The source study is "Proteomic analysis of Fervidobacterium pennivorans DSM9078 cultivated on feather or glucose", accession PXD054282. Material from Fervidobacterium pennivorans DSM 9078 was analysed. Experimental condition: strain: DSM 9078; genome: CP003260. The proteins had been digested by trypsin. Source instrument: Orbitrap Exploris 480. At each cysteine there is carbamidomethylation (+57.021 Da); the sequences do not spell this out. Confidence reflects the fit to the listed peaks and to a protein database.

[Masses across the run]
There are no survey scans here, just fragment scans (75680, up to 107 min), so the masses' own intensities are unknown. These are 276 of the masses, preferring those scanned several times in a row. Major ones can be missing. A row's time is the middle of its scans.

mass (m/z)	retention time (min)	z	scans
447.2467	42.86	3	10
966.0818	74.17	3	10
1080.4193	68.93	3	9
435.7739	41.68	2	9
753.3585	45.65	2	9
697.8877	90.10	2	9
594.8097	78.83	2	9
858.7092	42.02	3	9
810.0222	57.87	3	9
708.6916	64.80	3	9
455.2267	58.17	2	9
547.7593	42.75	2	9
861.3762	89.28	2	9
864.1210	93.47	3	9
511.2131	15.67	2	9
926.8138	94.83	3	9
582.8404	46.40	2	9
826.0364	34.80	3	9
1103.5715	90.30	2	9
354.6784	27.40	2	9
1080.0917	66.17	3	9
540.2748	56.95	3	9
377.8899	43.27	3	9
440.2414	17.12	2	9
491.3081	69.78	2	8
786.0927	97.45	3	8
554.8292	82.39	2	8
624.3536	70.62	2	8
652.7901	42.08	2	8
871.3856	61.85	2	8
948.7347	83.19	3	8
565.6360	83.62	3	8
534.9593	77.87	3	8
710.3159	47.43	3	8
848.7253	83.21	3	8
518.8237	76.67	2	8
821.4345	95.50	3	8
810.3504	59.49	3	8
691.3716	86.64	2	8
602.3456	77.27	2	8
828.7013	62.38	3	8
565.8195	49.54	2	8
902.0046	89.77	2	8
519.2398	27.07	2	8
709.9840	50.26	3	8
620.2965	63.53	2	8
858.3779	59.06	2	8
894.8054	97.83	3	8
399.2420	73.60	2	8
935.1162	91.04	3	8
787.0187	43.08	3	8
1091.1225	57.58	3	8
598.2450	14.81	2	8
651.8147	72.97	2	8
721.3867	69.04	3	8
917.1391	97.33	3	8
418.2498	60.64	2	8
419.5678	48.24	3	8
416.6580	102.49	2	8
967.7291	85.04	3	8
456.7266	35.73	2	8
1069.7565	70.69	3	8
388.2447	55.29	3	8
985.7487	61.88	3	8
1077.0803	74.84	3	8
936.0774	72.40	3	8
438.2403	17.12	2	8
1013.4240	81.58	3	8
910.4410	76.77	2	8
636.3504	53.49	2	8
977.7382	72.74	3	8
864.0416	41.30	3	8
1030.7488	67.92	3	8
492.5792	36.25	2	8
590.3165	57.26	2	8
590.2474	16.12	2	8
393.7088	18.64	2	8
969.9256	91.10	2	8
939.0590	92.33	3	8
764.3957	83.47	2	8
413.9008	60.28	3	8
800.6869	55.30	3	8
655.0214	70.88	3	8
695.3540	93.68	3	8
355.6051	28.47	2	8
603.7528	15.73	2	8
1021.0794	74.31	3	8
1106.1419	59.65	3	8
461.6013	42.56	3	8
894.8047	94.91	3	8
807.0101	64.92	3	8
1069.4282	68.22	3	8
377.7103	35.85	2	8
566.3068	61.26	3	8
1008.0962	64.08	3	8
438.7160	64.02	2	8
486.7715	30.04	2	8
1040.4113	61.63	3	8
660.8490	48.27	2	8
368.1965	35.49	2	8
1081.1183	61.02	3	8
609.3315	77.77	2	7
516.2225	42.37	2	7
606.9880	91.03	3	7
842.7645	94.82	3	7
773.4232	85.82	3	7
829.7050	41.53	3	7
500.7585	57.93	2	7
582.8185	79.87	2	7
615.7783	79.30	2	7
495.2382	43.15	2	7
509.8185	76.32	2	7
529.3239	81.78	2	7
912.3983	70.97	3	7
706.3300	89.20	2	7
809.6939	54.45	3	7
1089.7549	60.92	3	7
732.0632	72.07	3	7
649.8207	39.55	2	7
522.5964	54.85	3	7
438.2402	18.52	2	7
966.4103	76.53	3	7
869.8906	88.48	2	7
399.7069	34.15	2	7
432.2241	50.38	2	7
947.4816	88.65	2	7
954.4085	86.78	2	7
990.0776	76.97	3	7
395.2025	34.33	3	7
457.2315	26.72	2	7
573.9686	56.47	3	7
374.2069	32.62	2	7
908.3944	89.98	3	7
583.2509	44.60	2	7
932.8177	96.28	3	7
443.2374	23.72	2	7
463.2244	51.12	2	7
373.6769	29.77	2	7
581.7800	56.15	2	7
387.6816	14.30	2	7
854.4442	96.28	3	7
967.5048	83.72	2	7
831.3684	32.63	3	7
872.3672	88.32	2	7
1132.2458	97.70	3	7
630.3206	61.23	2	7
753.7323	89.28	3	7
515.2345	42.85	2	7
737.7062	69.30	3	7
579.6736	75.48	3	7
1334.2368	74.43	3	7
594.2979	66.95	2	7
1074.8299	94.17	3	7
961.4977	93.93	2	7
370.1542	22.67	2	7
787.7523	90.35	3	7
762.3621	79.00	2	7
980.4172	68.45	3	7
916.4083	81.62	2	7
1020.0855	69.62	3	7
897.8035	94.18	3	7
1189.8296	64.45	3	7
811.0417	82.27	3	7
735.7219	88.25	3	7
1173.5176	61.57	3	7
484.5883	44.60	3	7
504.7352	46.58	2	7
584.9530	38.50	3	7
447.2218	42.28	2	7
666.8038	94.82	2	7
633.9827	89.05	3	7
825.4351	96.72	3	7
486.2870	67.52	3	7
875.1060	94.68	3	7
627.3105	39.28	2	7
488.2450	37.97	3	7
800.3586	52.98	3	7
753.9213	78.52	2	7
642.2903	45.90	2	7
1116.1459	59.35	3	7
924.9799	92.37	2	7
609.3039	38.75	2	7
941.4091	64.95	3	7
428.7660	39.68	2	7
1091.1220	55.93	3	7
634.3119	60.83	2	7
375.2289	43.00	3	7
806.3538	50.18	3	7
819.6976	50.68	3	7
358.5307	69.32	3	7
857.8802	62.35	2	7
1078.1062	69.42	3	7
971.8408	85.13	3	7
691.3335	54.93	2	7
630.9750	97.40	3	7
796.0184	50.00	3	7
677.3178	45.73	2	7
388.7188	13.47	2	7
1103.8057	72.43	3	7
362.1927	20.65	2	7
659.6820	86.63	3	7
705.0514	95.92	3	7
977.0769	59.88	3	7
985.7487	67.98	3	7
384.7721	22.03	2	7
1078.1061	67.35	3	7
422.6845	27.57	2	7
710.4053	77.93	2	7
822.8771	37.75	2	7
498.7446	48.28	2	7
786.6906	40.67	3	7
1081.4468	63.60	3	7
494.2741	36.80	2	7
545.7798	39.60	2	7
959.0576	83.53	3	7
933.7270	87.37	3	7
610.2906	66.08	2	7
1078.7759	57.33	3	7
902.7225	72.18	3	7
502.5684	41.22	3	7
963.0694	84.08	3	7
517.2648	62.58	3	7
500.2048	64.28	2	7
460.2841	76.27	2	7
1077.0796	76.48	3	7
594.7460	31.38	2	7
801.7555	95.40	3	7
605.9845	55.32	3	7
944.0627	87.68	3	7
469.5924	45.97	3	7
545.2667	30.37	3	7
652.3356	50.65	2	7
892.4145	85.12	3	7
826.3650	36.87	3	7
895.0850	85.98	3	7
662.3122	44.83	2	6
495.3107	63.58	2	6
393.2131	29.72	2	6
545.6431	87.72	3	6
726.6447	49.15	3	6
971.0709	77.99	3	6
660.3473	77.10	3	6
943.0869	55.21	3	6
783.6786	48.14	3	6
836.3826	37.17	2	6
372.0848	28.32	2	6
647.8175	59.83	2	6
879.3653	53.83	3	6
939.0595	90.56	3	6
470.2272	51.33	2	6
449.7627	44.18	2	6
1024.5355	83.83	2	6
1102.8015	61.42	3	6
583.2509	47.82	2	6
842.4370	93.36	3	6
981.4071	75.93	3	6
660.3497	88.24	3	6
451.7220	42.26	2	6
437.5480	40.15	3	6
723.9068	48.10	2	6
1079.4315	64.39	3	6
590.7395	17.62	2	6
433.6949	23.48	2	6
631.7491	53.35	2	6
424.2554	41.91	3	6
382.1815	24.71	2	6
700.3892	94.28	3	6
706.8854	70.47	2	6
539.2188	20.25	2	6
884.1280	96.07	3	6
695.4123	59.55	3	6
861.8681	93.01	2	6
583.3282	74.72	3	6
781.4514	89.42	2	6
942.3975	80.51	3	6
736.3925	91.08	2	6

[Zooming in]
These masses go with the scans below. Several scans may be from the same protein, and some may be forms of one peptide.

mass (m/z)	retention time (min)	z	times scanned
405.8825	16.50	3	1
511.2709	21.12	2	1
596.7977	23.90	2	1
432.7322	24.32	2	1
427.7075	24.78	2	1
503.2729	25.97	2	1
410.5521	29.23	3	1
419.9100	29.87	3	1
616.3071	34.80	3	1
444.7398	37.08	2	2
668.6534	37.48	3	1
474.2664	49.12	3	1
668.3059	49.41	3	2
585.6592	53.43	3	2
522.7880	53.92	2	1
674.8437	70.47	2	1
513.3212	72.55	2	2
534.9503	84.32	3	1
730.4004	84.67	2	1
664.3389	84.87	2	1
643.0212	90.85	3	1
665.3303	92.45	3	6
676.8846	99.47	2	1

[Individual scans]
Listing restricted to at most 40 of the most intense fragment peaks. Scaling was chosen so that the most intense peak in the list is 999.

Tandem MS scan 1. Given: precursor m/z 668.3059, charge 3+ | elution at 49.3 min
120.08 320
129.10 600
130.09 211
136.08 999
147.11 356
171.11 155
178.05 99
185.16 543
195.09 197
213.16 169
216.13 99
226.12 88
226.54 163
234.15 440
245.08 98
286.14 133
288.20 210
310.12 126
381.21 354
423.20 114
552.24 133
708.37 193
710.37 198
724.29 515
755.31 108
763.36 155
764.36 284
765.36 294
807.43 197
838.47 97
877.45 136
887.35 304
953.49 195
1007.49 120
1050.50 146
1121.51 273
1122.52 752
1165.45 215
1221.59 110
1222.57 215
Assignment: HGDLEGDYYDKSEIFSK - 99%
Protein: Diguanylate cyclase (GGDEF) domain-containing protein (Ferpe_1152, H9UCK9)
Ions assigned:
y1 147.11
y2 234.15
y3 381.21
y6 710.37
y7 838.47
y8 953.49
b2 195.09
b3 310.12
b4 423.20
b5 552.24
b7 724.29
b8 887.35
b10 1165.45
b13^2+ 755.31
y1-18 129.10
y1-17 130.09
y2-18 216.13
int GDL 286.14
imm. F 120.08
imm. Y 136.08

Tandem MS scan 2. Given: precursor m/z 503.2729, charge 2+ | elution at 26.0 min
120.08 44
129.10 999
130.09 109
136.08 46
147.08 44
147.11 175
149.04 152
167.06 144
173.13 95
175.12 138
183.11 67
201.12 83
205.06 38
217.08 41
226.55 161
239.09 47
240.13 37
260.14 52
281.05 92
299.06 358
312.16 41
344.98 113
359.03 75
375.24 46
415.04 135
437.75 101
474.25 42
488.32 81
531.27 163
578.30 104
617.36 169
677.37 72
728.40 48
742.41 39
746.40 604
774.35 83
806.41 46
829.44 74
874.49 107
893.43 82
Assignment: MKEELSIR - 99%
Protein: Diguanylate cyclase (GGDEF) domain-containing protein (Ferpe_1152, H9UCK9)
Ions assigned:
y1 175.12
y3 375.24
y4 488.32
y5 617.36
y6 746.40
y7 874.49
y7^2+ 437.75
b2 260.14
y6-18 728.40

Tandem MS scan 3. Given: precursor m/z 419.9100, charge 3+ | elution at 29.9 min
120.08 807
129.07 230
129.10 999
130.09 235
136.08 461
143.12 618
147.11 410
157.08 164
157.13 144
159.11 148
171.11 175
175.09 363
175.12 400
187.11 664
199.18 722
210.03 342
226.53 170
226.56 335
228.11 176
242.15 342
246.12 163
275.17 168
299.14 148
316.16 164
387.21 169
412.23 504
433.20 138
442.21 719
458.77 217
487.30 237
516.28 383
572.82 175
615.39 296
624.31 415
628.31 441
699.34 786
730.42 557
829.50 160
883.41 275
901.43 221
Assignment: IIDSVDKNVVR - 99%
Protein: Diguanylate cyclase (GGDEF) domain-containing protein (Ferpe_1152, H9UCK9)
Ions assigned:
y1 175.12
y4 487.30
y5 615.39
y6 730.42
y7 829.50
y8^2+ 458.77
y9^2+ 516.28
y10^2+ 572.82
a2 199.18

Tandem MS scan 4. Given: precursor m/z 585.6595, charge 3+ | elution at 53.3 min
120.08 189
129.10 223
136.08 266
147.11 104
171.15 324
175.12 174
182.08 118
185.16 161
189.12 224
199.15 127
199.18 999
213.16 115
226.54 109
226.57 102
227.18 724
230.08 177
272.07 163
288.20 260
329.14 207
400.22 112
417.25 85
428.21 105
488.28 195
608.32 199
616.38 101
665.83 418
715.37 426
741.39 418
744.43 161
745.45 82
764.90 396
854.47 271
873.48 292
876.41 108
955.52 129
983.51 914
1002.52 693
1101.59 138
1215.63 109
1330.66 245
Assignment: ILVVDNVEEQKAELR - 99%
Protein: Diguanylate cyclase (GGDEF) domain-containing protein (Ferpe_1152, H9UCK9)
Ions assigned:
y1 175.12
y2 288.20
y3 417.25
y4 488.28
y5 616.38
y6 744.43
y7 873.48
y8 1002.52
y9 1101.59
y10 1215.63
y10^2+ 608.32
y11 1330.66
y11^2+ 665.83
y12^2+ 715.37
y13^2+ 764.90
b2 227.18
y3-17 400.22
a2 199.18
int VV-28 171.15
int LV-28 185.16
int VV 199.15
int LV 213.16
int DN 230.08
int VDN 329.14
int VVDN 428.21

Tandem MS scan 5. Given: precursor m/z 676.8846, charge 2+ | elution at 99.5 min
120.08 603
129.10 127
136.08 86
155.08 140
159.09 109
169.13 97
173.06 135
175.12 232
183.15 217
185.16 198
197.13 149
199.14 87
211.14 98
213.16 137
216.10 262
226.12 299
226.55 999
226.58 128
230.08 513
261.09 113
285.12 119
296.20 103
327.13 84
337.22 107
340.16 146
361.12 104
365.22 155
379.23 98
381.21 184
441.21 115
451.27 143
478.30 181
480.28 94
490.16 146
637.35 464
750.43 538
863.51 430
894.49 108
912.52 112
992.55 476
Assignment: VIVFDVFSLWK - 60%; something else - 40%
Protein: Diguanylate cyclase (GGDEF) domain-containing protein (Ferpe_1152, H9UCK9), if the peptide is right
Ions assigned:
y7 894.49
b2 213.16
y1-18 129.10
a2 185.16
imm. F 120.08
imm. W 159.09
Further peaks fit a co-eluting peptide: DGGMEIIWYLR/2 at m/z 676.84, with b2 173.06, y1 175.12, b3 230.08, b4 361.12, y3 451.27, b5 490.16, y4 637.35, y5 750.43, y6 863.51, y7 992.55

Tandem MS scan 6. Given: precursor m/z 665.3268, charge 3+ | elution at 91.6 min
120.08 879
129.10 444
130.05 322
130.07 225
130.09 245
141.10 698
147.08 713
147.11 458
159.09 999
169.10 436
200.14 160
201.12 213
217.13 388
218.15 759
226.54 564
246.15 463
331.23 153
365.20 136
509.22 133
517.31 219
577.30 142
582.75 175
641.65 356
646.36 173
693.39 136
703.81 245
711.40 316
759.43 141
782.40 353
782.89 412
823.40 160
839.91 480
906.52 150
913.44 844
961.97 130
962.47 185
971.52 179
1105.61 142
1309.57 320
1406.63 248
Assignment: APFDERDQEFLEWIAK - 99%
Protein: Diguanylate cyclase (GGDEF) domain-containing protein (Ferpe_1152, H9UCK9)
Ions assigned:
y1 147.11
y2 218.15
y3 331.23
y4 517.31
y5 646.36
y7 906.52
y12^2+ 782.40
y13^2+ 839.91
y14^2+ 913.44
y15^2+ 961.97
y15^3+ 641.65
b2 169.10
y1-18 129.10
y1-17 130.09
y2-18 200.14
y2-17 201.12
a2 141.10
imm. F 120.08
imm. W 159.09
y12^2+ isotope 782.89
y15^2+ isotope 962.47

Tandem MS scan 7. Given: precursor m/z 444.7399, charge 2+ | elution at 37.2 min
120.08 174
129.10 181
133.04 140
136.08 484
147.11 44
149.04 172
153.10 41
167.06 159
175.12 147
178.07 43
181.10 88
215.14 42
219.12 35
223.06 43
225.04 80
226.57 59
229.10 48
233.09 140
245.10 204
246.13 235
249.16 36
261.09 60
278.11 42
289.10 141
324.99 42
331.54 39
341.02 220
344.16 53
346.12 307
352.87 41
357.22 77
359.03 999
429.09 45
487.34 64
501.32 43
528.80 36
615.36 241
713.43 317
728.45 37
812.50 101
Assignment: CINLNVR - 98%
Protein: Diguanylate cyclase (GGDEF) domain-containing protein (Ferpe_1152, H9UCK9)
Ions assigned:
y1 175.12
y4 501.32
y5 615.36
y6 728.45
a1 133.04
a2 246.13

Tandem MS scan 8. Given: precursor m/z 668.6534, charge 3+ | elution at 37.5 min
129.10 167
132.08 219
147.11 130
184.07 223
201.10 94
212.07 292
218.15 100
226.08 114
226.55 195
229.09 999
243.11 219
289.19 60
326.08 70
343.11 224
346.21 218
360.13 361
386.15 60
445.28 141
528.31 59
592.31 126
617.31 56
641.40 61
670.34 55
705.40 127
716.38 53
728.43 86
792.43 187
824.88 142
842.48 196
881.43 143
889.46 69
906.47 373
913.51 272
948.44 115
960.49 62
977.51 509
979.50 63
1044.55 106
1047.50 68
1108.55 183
Assignment: NQLTEFSHVYDEHKEK - 90%
Protein: Diguanylate cyclase (GGDEF) domain-containing protein (Ferpe_1152, H9UCK9)
Ions assigned:
y1 147.11
y5 670.34
y7 948.44
y8 1047.50
y13^2+ 824.88
y14^2+ 881.43
b2 243.11
y1-18 129.10
b2-17 226.08
Further peaks fit a co-eluting peptide: NNMANSLM[Oxidation]VGAAK/2 at m/z 668.82, with y2 218.15, b2 229.09, y3 289.19, y4 346.21, b3 360.13, y5 445.28, y6 592.31, y7 705.40, y8 792.43, y9 906.47, y10 977.51, y11 1108.55

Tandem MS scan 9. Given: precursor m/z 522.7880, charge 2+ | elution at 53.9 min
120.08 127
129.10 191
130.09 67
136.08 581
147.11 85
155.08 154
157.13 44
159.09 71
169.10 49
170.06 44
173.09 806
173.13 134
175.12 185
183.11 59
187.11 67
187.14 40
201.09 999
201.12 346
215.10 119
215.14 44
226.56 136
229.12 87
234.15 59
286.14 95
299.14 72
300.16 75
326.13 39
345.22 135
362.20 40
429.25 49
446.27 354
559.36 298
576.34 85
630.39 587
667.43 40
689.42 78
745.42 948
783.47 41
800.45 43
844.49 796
Assignment: AEVDALTGLR - 99%
Protein: Diguanylate cyclase (GGDEF) domain-containing protein (Ferpe_1152, H9UCK9)
Ions assigned:
y1 175.12
y3 345.22
y4 446.27
y5 559.36
y6 630.39
y7 745.42
y8 844.49
b2 201.09
b3 300.16
y4-17 429.25
a2 173.09
int VD-28 187.11
int LT-28 187.14
int EV-28 201.12
int VD 215.10
int LT 215.14
int EV 229.12
int VDA 286.14

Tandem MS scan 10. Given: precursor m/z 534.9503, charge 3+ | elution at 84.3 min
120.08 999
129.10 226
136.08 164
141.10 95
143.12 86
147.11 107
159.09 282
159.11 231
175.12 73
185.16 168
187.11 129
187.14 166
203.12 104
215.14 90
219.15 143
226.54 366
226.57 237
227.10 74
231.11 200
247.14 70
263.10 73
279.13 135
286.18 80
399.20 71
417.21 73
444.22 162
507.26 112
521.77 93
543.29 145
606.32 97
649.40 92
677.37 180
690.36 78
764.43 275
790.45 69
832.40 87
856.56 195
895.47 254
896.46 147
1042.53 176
Assignment: QFSVVFMDLNKFK - 90%
Protein: Diguanylate cyclase (GGDEF) domain-containing protein (Ferpe_1152, H9UCK9)
Ions assigned:
y1 147.11
y5 649.40
y6 764.43
y7 895.47
y8 1042.53
y8^2+ 521.77
y1-18 129.10
b4-18 444.22
b5-18 543.29
b6-18 690.36
int SVV 286.18
imm. F 120.08

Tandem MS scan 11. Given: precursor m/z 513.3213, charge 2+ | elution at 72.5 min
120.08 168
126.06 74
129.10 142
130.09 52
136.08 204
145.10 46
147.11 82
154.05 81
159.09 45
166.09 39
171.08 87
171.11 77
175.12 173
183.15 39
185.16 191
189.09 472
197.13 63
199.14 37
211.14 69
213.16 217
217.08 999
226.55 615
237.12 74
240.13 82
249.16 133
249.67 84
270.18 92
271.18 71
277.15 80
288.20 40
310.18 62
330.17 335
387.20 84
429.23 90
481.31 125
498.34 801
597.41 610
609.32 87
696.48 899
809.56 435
Assignment: SEIVVPILR - 99%
Protein: Diguanylate cyclase (GGDEF) domain-containing protein (Ferpe_1152, H9UCK9)
Ions assigned:
y1 175.12
y2 288.20
y4 498.34
y4^2+ 249.67
y5 597.41
y6 696.48
y7 809.56
b2 217.08
b3 330.17
b4 429.23
y2-17 271.18
y4-17 481.31
a2 189.09
int PI-28 183.15
int IV-28 185.16
int VP 197.13
int VV 199.14
int PI 211.14
int IV 213.16

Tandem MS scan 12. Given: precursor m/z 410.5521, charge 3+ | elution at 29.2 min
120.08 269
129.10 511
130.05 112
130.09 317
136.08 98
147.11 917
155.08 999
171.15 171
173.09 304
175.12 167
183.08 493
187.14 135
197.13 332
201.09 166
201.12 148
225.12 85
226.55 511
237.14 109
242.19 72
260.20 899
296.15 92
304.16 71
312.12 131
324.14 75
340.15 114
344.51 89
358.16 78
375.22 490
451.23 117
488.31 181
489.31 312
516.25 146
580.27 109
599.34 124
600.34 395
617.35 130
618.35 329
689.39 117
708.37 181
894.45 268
Assignment: VVHWKEFER - 90%
Protein: Diguanylate cyclase (GGDEF) domain-containing protein (Ferpe_1152, H9UCK9)
Ions assigned:
y1 175.12
y2 304.16
y3 451.23
y4 580.27
y5 708.37
y6 894.45
y7^2+ 516.25
y7^3+ 344.51
a2 171.15
imm. F 120.08

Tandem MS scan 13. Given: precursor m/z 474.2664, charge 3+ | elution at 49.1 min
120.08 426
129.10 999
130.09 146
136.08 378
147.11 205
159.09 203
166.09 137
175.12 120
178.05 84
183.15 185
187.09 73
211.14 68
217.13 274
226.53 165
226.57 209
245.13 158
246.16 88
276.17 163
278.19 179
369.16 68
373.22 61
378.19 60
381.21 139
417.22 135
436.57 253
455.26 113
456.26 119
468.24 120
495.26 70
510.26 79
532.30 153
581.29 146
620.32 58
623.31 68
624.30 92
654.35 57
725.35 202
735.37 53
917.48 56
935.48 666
Assignment: LPFKPITENYAK - 99%
Protein: Diguanylate cyclase (GGDEF) domain-containing protein (Ferpe_1152, H9UCK9)
Ions assigned:
y1 147.11
y3 381.21
y4 495.26
y5 624.30
y6 725.35
y8 935.48
y8^2+ 468.24
y9^2+ 532.30
y11^2+ 654.35
y11^3+ 436.57
b2 211.14
y1-18 129.10
y1-17 130.09
y8-18 917.48
b8-17^2+ 455.26
a2 183.15
int PF-28 217.13
int PF 245.13
int FK 276.17
int PFK 373.22
imm. F 120.08
imm. Y 136.08

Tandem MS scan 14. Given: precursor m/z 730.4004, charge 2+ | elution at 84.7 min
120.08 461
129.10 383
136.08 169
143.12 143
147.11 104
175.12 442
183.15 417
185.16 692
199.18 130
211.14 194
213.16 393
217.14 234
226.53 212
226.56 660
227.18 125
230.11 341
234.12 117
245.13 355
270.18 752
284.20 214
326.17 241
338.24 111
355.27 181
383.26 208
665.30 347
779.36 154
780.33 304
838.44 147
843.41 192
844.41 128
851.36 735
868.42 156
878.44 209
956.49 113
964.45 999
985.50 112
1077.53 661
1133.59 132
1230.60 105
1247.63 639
Assignment: LVGLLLADNNFDR - 99%
Protein: Diguanylate cyclase (GGDEF) domain-containing protein (Ferpe_1152, H9UCK9)
Ions assigned:
y1 175.12
y5 665.30
y6 780.33
y7 851.36
y8 964.45
y9 1077.53
y11 1247.63
b2 213.16
b3 270.18
b4 383.26
a2 185.16
a4 355.27
int LL-28 199.18
int LL 227.18
int GLL 284.20
imm. F 120.08

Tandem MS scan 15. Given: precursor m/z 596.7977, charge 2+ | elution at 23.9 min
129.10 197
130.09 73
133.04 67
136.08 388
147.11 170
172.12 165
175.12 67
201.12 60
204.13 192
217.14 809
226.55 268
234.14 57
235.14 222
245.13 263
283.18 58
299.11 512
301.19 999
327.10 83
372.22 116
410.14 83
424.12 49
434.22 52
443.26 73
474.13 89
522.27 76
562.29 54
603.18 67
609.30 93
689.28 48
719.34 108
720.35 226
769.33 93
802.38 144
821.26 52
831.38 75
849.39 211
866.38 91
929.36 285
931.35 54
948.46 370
Assignment: MIVEGTQEASK - 99%
Protein: Diguanylate cyclase (GGDEF) domain-containing protein (Ferpe_1152, H9UCK9)
Ions assigned:
y1 147.11
y2 234.14
y4 434.22
y5 562.29
y7 720.35
y8 849.39
y9 948.46
b2 245.13
y1-18 129.10
y1-17 130.09
y8-18 831.38
y10-18^2+ 522.27
a2 217.14

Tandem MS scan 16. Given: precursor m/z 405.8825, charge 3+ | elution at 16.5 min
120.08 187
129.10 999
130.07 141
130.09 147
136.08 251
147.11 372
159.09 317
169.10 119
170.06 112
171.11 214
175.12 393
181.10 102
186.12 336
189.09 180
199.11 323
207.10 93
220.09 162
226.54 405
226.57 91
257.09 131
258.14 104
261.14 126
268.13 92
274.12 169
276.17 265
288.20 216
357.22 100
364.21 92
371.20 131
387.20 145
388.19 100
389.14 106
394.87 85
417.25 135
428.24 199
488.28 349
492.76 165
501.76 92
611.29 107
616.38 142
Compared with scan 4, this peptide measures about 539.33 Da lighter. The peaks in common include that scan's y1, y2, y3, y4 and y5.
Assignment: NVEEQKAELR - 99%
Protein: Diguanylate cyclase (GGDEF) domain-containing protein (Ferpe_1152, H9UCK9)
Ions assigned:
y1 175.12
y2 288.20
y3 417.25
y4 488.28
y5 616.38
y8^2+ 501.76
y6-17^2+ 364.21
y7-18^2+ 428.24
y8-18^2+ 492.76
a2 186.12

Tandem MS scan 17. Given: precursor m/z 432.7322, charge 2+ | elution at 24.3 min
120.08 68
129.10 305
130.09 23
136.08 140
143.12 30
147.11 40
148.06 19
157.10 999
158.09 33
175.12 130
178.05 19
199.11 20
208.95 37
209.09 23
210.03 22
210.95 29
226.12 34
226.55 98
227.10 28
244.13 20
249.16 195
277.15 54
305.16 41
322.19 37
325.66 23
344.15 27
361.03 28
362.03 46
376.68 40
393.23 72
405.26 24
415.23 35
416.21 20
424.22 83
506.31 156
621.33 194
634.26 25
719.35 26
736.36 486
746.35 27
Assignment: KDDLAFR - 99%
Protein: Diguanylate cyclase (GGDEF) domain-containing protein (Ferpe_1152, H9UCK9)
Ions assigned:
y1 175.12
y2 322.19
y3 393.23
y4 506.31
y5 621.33
y6 736.36
b2 244.13
y1-17 158.09
y2-17 305.16
b2-18 226.12
b2-17 227.10
p-17^2+ 424.22
int DDL 344.15
imm. F 120.08

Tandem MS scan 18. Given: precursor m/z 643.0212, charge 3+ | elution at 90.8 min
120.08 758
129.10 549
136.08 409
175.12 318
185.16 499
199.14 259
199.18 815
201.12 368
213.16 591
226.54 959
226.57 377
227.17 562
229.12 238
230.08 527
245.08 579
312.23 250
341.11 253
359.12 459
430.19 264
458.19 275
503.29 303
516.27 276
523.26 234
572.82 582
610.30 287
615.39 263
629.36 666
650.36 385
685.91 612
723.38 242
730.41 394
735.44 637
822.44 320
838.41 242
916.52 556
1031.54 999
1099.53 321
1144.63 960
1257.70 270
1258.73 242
Relative to scan 3, this peptide measures about 669.33 Da heavier. The peaks in common include scan 3's y1, y5, y6, y9^2+ and y10^2+.
Assignment: GGDEVVLIIDSVDKNVVR - 99%
Protein: Diguanylate cyclase (GGDEF) domain-containing protein (Ferpe_1152, H9UCK9)
Ions assigned:
y1 175.12
y5 615.39
y6 730.41
y8 916.52
y9 1031.54
y9^2+ 516.27
y10 1144.63
y10^2+ 572.82
y11 1257.70
y11^2+ 629.36
y12^2+ 685.91
y13^2+ 735.44
b3 230.08
b4 359.12
b5 458.19
b4-18 341.11
a5 430.19
int VL-28 185.16
int VV 199.14
int LI-28 199.18
int EV-28 201.12
int VL 213.16
int LI 227.17
int EV 229.12
int DE 245.08
int VVL 312.23

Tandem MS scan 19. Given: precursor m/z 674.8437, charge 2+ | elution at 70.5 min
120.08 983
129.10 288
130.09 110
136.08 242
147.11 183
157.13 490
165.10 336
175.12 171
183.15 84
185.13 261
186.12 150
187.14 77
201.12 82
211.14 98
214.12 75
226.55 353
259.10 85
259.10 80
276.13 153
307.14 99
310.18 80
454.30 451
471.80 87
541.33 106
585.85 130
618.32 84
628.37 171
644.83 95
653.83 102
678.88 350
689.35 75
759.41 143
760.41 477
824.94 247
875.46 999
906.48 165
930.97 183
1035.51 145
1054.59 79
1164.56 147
Assignment: ALEEFMSSPPLK - 99%
Protein: Diguanylate cyclase (GGDEF) domain-containing protein (Ferpe_1152, H9UCK9)
Ions assigned:
y1 147.11
y4 454.30
y5 541.33
y6 628.37
y7 759.41
y8 906.48
y9 1035.51
y10 1164.56
b2 185.13
y1-18 129.10
y1-17 130.09
a2 157.13
imm. F 120.08

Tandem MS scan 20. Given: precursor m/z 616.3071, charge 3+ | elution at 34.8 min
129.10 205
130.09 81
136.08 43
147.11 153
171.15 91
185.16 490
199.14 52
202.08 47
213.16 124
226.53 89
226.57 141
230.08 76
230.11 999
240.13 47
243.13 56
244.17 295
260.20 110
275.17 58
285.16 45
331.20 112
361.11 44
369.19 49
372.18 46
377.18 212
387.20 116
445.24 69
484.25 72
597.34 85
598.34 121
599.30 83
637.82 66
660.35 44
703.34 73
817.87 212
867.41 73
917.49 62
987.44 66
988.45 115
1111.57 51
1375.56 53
Assignment: LVNDMYGHEKGDEVLK - 99%
Protein: Diguanylate cyclase (GGDEF) domain-containing protein (Ferpe_1152, H9UCK9)
Ions assigned:
y1 147.11
y2 260.20
y6 660.35
y8 917.49
y10 1111.57
y11^2+ 637.82
y12^2+ 703.34
y14^2+ 817.87
y15^2+ 867.41
b2 213.16
y1-18 129.10
y1-17 130.09
a2 185.16
imm. Y 136.08

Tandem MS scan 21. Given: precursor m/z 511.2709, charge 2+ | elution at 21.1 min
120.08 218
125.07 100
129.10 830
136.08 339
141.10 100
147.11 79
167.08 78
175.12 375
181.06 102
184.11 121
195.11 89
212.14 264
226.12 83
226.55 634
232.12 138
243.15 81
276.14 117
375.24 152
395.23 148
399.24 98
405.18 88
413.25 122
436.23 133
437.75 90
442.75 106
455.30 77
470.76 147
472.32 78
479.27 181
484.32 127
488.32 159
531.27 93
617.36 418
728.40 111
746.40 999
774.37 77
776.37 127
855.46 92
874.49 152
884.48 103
Against scan 2, this peptide measures about 16.00 Da heavier. Recurring here: that scan's y1, y3, y4, y5, y6, y7 and y7^2+. Moved by the same mass: scan 2's b2 to 276.14.
Assignment: M[Oxidation]KEELSIR - 99%
Protein: Diguanylate cyclase (GGDEF) domain-containing protein (Ferpe_1152, H9UCK9)
Ions assigned:
y1 175.12
y3 375.24
y4 488.32
y5 617.36
y6 746.40
y7 874.49
y7^2+ 437.75
b2 276.14
b3 405.18
y6-18 728.40
b2-64 212.14
p-64^2+ 479.27

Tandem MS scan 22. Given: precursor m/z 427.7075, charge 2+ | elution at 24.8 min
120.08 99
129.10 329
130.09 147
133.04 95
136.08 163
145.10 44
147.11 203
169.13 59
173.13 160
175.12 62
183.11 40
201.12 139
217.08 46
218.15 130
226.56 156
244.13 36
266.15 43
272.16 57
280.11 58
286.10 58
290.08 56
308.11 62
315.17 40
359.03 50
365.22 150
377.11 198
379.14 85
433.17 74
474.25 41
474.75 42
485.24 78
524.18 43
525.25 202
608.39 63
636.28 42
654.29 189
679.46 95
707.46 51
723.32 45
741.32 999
Assignment: ISECFAK - 99%
Protein: Diguanylate cyclase (GGDEF) domain-containing protein (Ferpe_1152, H9UCK9)
Ions assigned:
y1 147.11
y2 218.15
y3 365.22
y4 525.25
y5 654.29
y6 741.32
b2 201.12
y1-18 129.10
y1-17 130.09
y5-18 636.28
y6-18 723.32
b2-18 183.11
a2 173.13
int SE 217.08
int CF-28 280.11
int EC 290.08
int CF 308.11
int SEC 377.11
int CFA 379.14
int SECF 524.18
imm. F 120.08
imm. C(cam) 133.04

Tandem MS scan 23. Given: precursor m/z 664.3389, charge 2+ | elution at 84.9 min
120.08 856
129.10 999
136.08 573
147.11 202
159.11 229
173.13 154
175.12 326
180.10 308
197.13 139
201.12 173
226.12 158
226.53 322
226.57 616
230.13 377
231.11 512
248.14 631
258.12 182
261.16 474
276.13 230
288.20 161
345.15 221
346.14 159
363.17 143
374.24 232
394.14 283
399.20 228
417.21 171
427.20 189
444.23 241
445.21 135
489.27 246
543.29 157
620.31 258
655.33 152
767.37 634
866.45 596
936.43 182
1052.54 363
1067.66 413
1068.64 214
Compared with scan 10, this peptide measures about 275.17 Da lighter. Recurring here: that scan's y1. Moved by the same mass: that scan's y5 to 374.24 (y3 here), y6 to 489.27 (y4 here), y7 to 620.31 (y5 here), y8 to 767.37 (y6 here).
Assignment: QFSVVFMDLNK - 99%
Protein: Diguanylate cyclase (GGDEF) domain-containing protein (Ferpe_1152, H9UCK9)
Ions assigned:
y1 147.11
y2 261.16
y3 374.24
y4 489.27
y5 620.31
y6 767.37
y7 866.45
y9 1052.54
b2 276.13
b3 363.17
y1-18 129.10
b2-18 258.12
b3-18 345.15
b3-17 346.14
b4-18 444.23
b4-17 445.21
b5-18 543.29
b8-18 936.43
a2 248.14
p-18^2+ 655.33
int FMD 394.14
imm. F 120.08

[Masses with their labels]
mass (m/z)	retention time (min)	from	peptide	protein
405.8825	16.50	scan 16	NVEEQKAELR	Diguanylate cyclase (GGDEF) domain-containing protein (H9UCK9)
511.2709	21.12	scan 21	M[Oxidation]KEELSIR	Diguanylate cyclase (GGDEF) domain-containing protein (H9UCK9)
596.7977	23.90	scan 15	MIVEGTQEASK	Diguanylate cyclase (GGDEF) domain-containing protein (H9UCK9)
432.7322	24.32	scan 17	KDDLAFR	Diguanylate cyclase (GGDEF) domain-containing protein (H9UCK9)
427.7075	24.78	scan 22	ISECFAK	Diguanylate cyclase (GGDEF) domain-containing protein (H9UCK9)
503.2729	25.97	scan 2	MKEELSIR	Diguanylate cyclase (GGDEF) domain-containing protein (H9UCK9)
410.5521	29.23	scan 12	VVHWKEFER	Diguanylate cyclase (GGDEF) domain-containing protein (H9UCK9)
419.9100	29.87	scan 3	IIDSVDKNVVR	Diguanylate cyclase (GGDEF) domain-containing protein (H9UCK9)
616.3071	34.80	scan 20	LVNDMYGHEKGDEVLK	Diguanylate cyclase (GGDEF) domain-containing protein (H9UCK9)
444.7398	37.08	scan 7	CINLNVR	Diguanylate cyclase (GGDEF) domain-containing protein (H9UCK9)
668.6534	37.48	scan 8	NQLTEFSHVYDEHKEK	Diguanylate cyclase (GGDEF) domain-containing protein (H9UCK9)
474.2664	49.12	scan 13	LPFKPITENYAK	Diguanylate cyclase (GGDEF) domain-containing protein (H9UCK9)
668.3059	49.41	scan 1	HGDLEGDYYDKSEIFSK	Diguanylate cyclase (GGDEF) domain-containing protein (H9UCK9)
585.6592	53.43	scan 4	ILVVDNVEEQKAELR	Diguanylate cyclase (GGDEF) domain-containing protein (H9UCK9)
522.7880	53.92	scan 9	AEVDALTGLR	Diguanylate cyclase (GGDEF) domain-containing protein (H9UCK9)
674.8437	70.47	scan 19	ALEEFMSSPPLK	Diguanylate cyclase (GGDEF) domain-containing protein (H9UCK9)
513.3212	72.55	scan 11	SEIVVPILR	Diguanylate cyclase (GGDEF) domain-containing protein (H9UCK9)
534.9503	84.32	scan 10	QFSVVFMDLNKFK	Diguanylate cyclase (GGDEF) domain-containing protein (H9UCK9)
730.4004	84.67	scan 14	LVGLLLADNNFDR	Diguanylate cyclase (GGDEF) domain-containing protein (H9UCK9)
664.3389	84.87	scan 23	QFSVVFMDLNK	Diguanylate cyclase (GGDEF) domain-containing protein (H9UCK9)
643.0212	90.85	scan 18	GGDEVVLIIDSVDKNVVR	Diguanylate cyclase (GGDEF) domain-containing protein (H9UCK9)
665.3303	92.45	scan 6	APFDERDQEFLEWIAK	Diguanylate cyclase (GGDEF) domain-containing protein (H9UCK9)
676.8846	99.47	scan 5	VIVFDVFSLWK (uncertain)	Diguanylate cyclase (GGDEF) domain-containing protein (H9UCK9), if the peptide is right

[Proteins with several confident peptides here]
- Scans 1, 2, 3, 4, 6, 7, 8, 9, 10, 11, 12, 13, 14, 15, 16, 17, 18, 19, 20, 21, 22 and 23: 21 peptides of Diguanylate cyclase (GGDEF) domain-containing protein (Ferpe_1152, H9UCK9). These scans cover residues 30-41, 56-79, 147-163, 259-267, 284-299, 305-313, 373-387, 411-421, 583-595, 630-639, 643-683, 688-701, 703-720 and 726-732 of its 773 residues. Scan 5 may belong here too.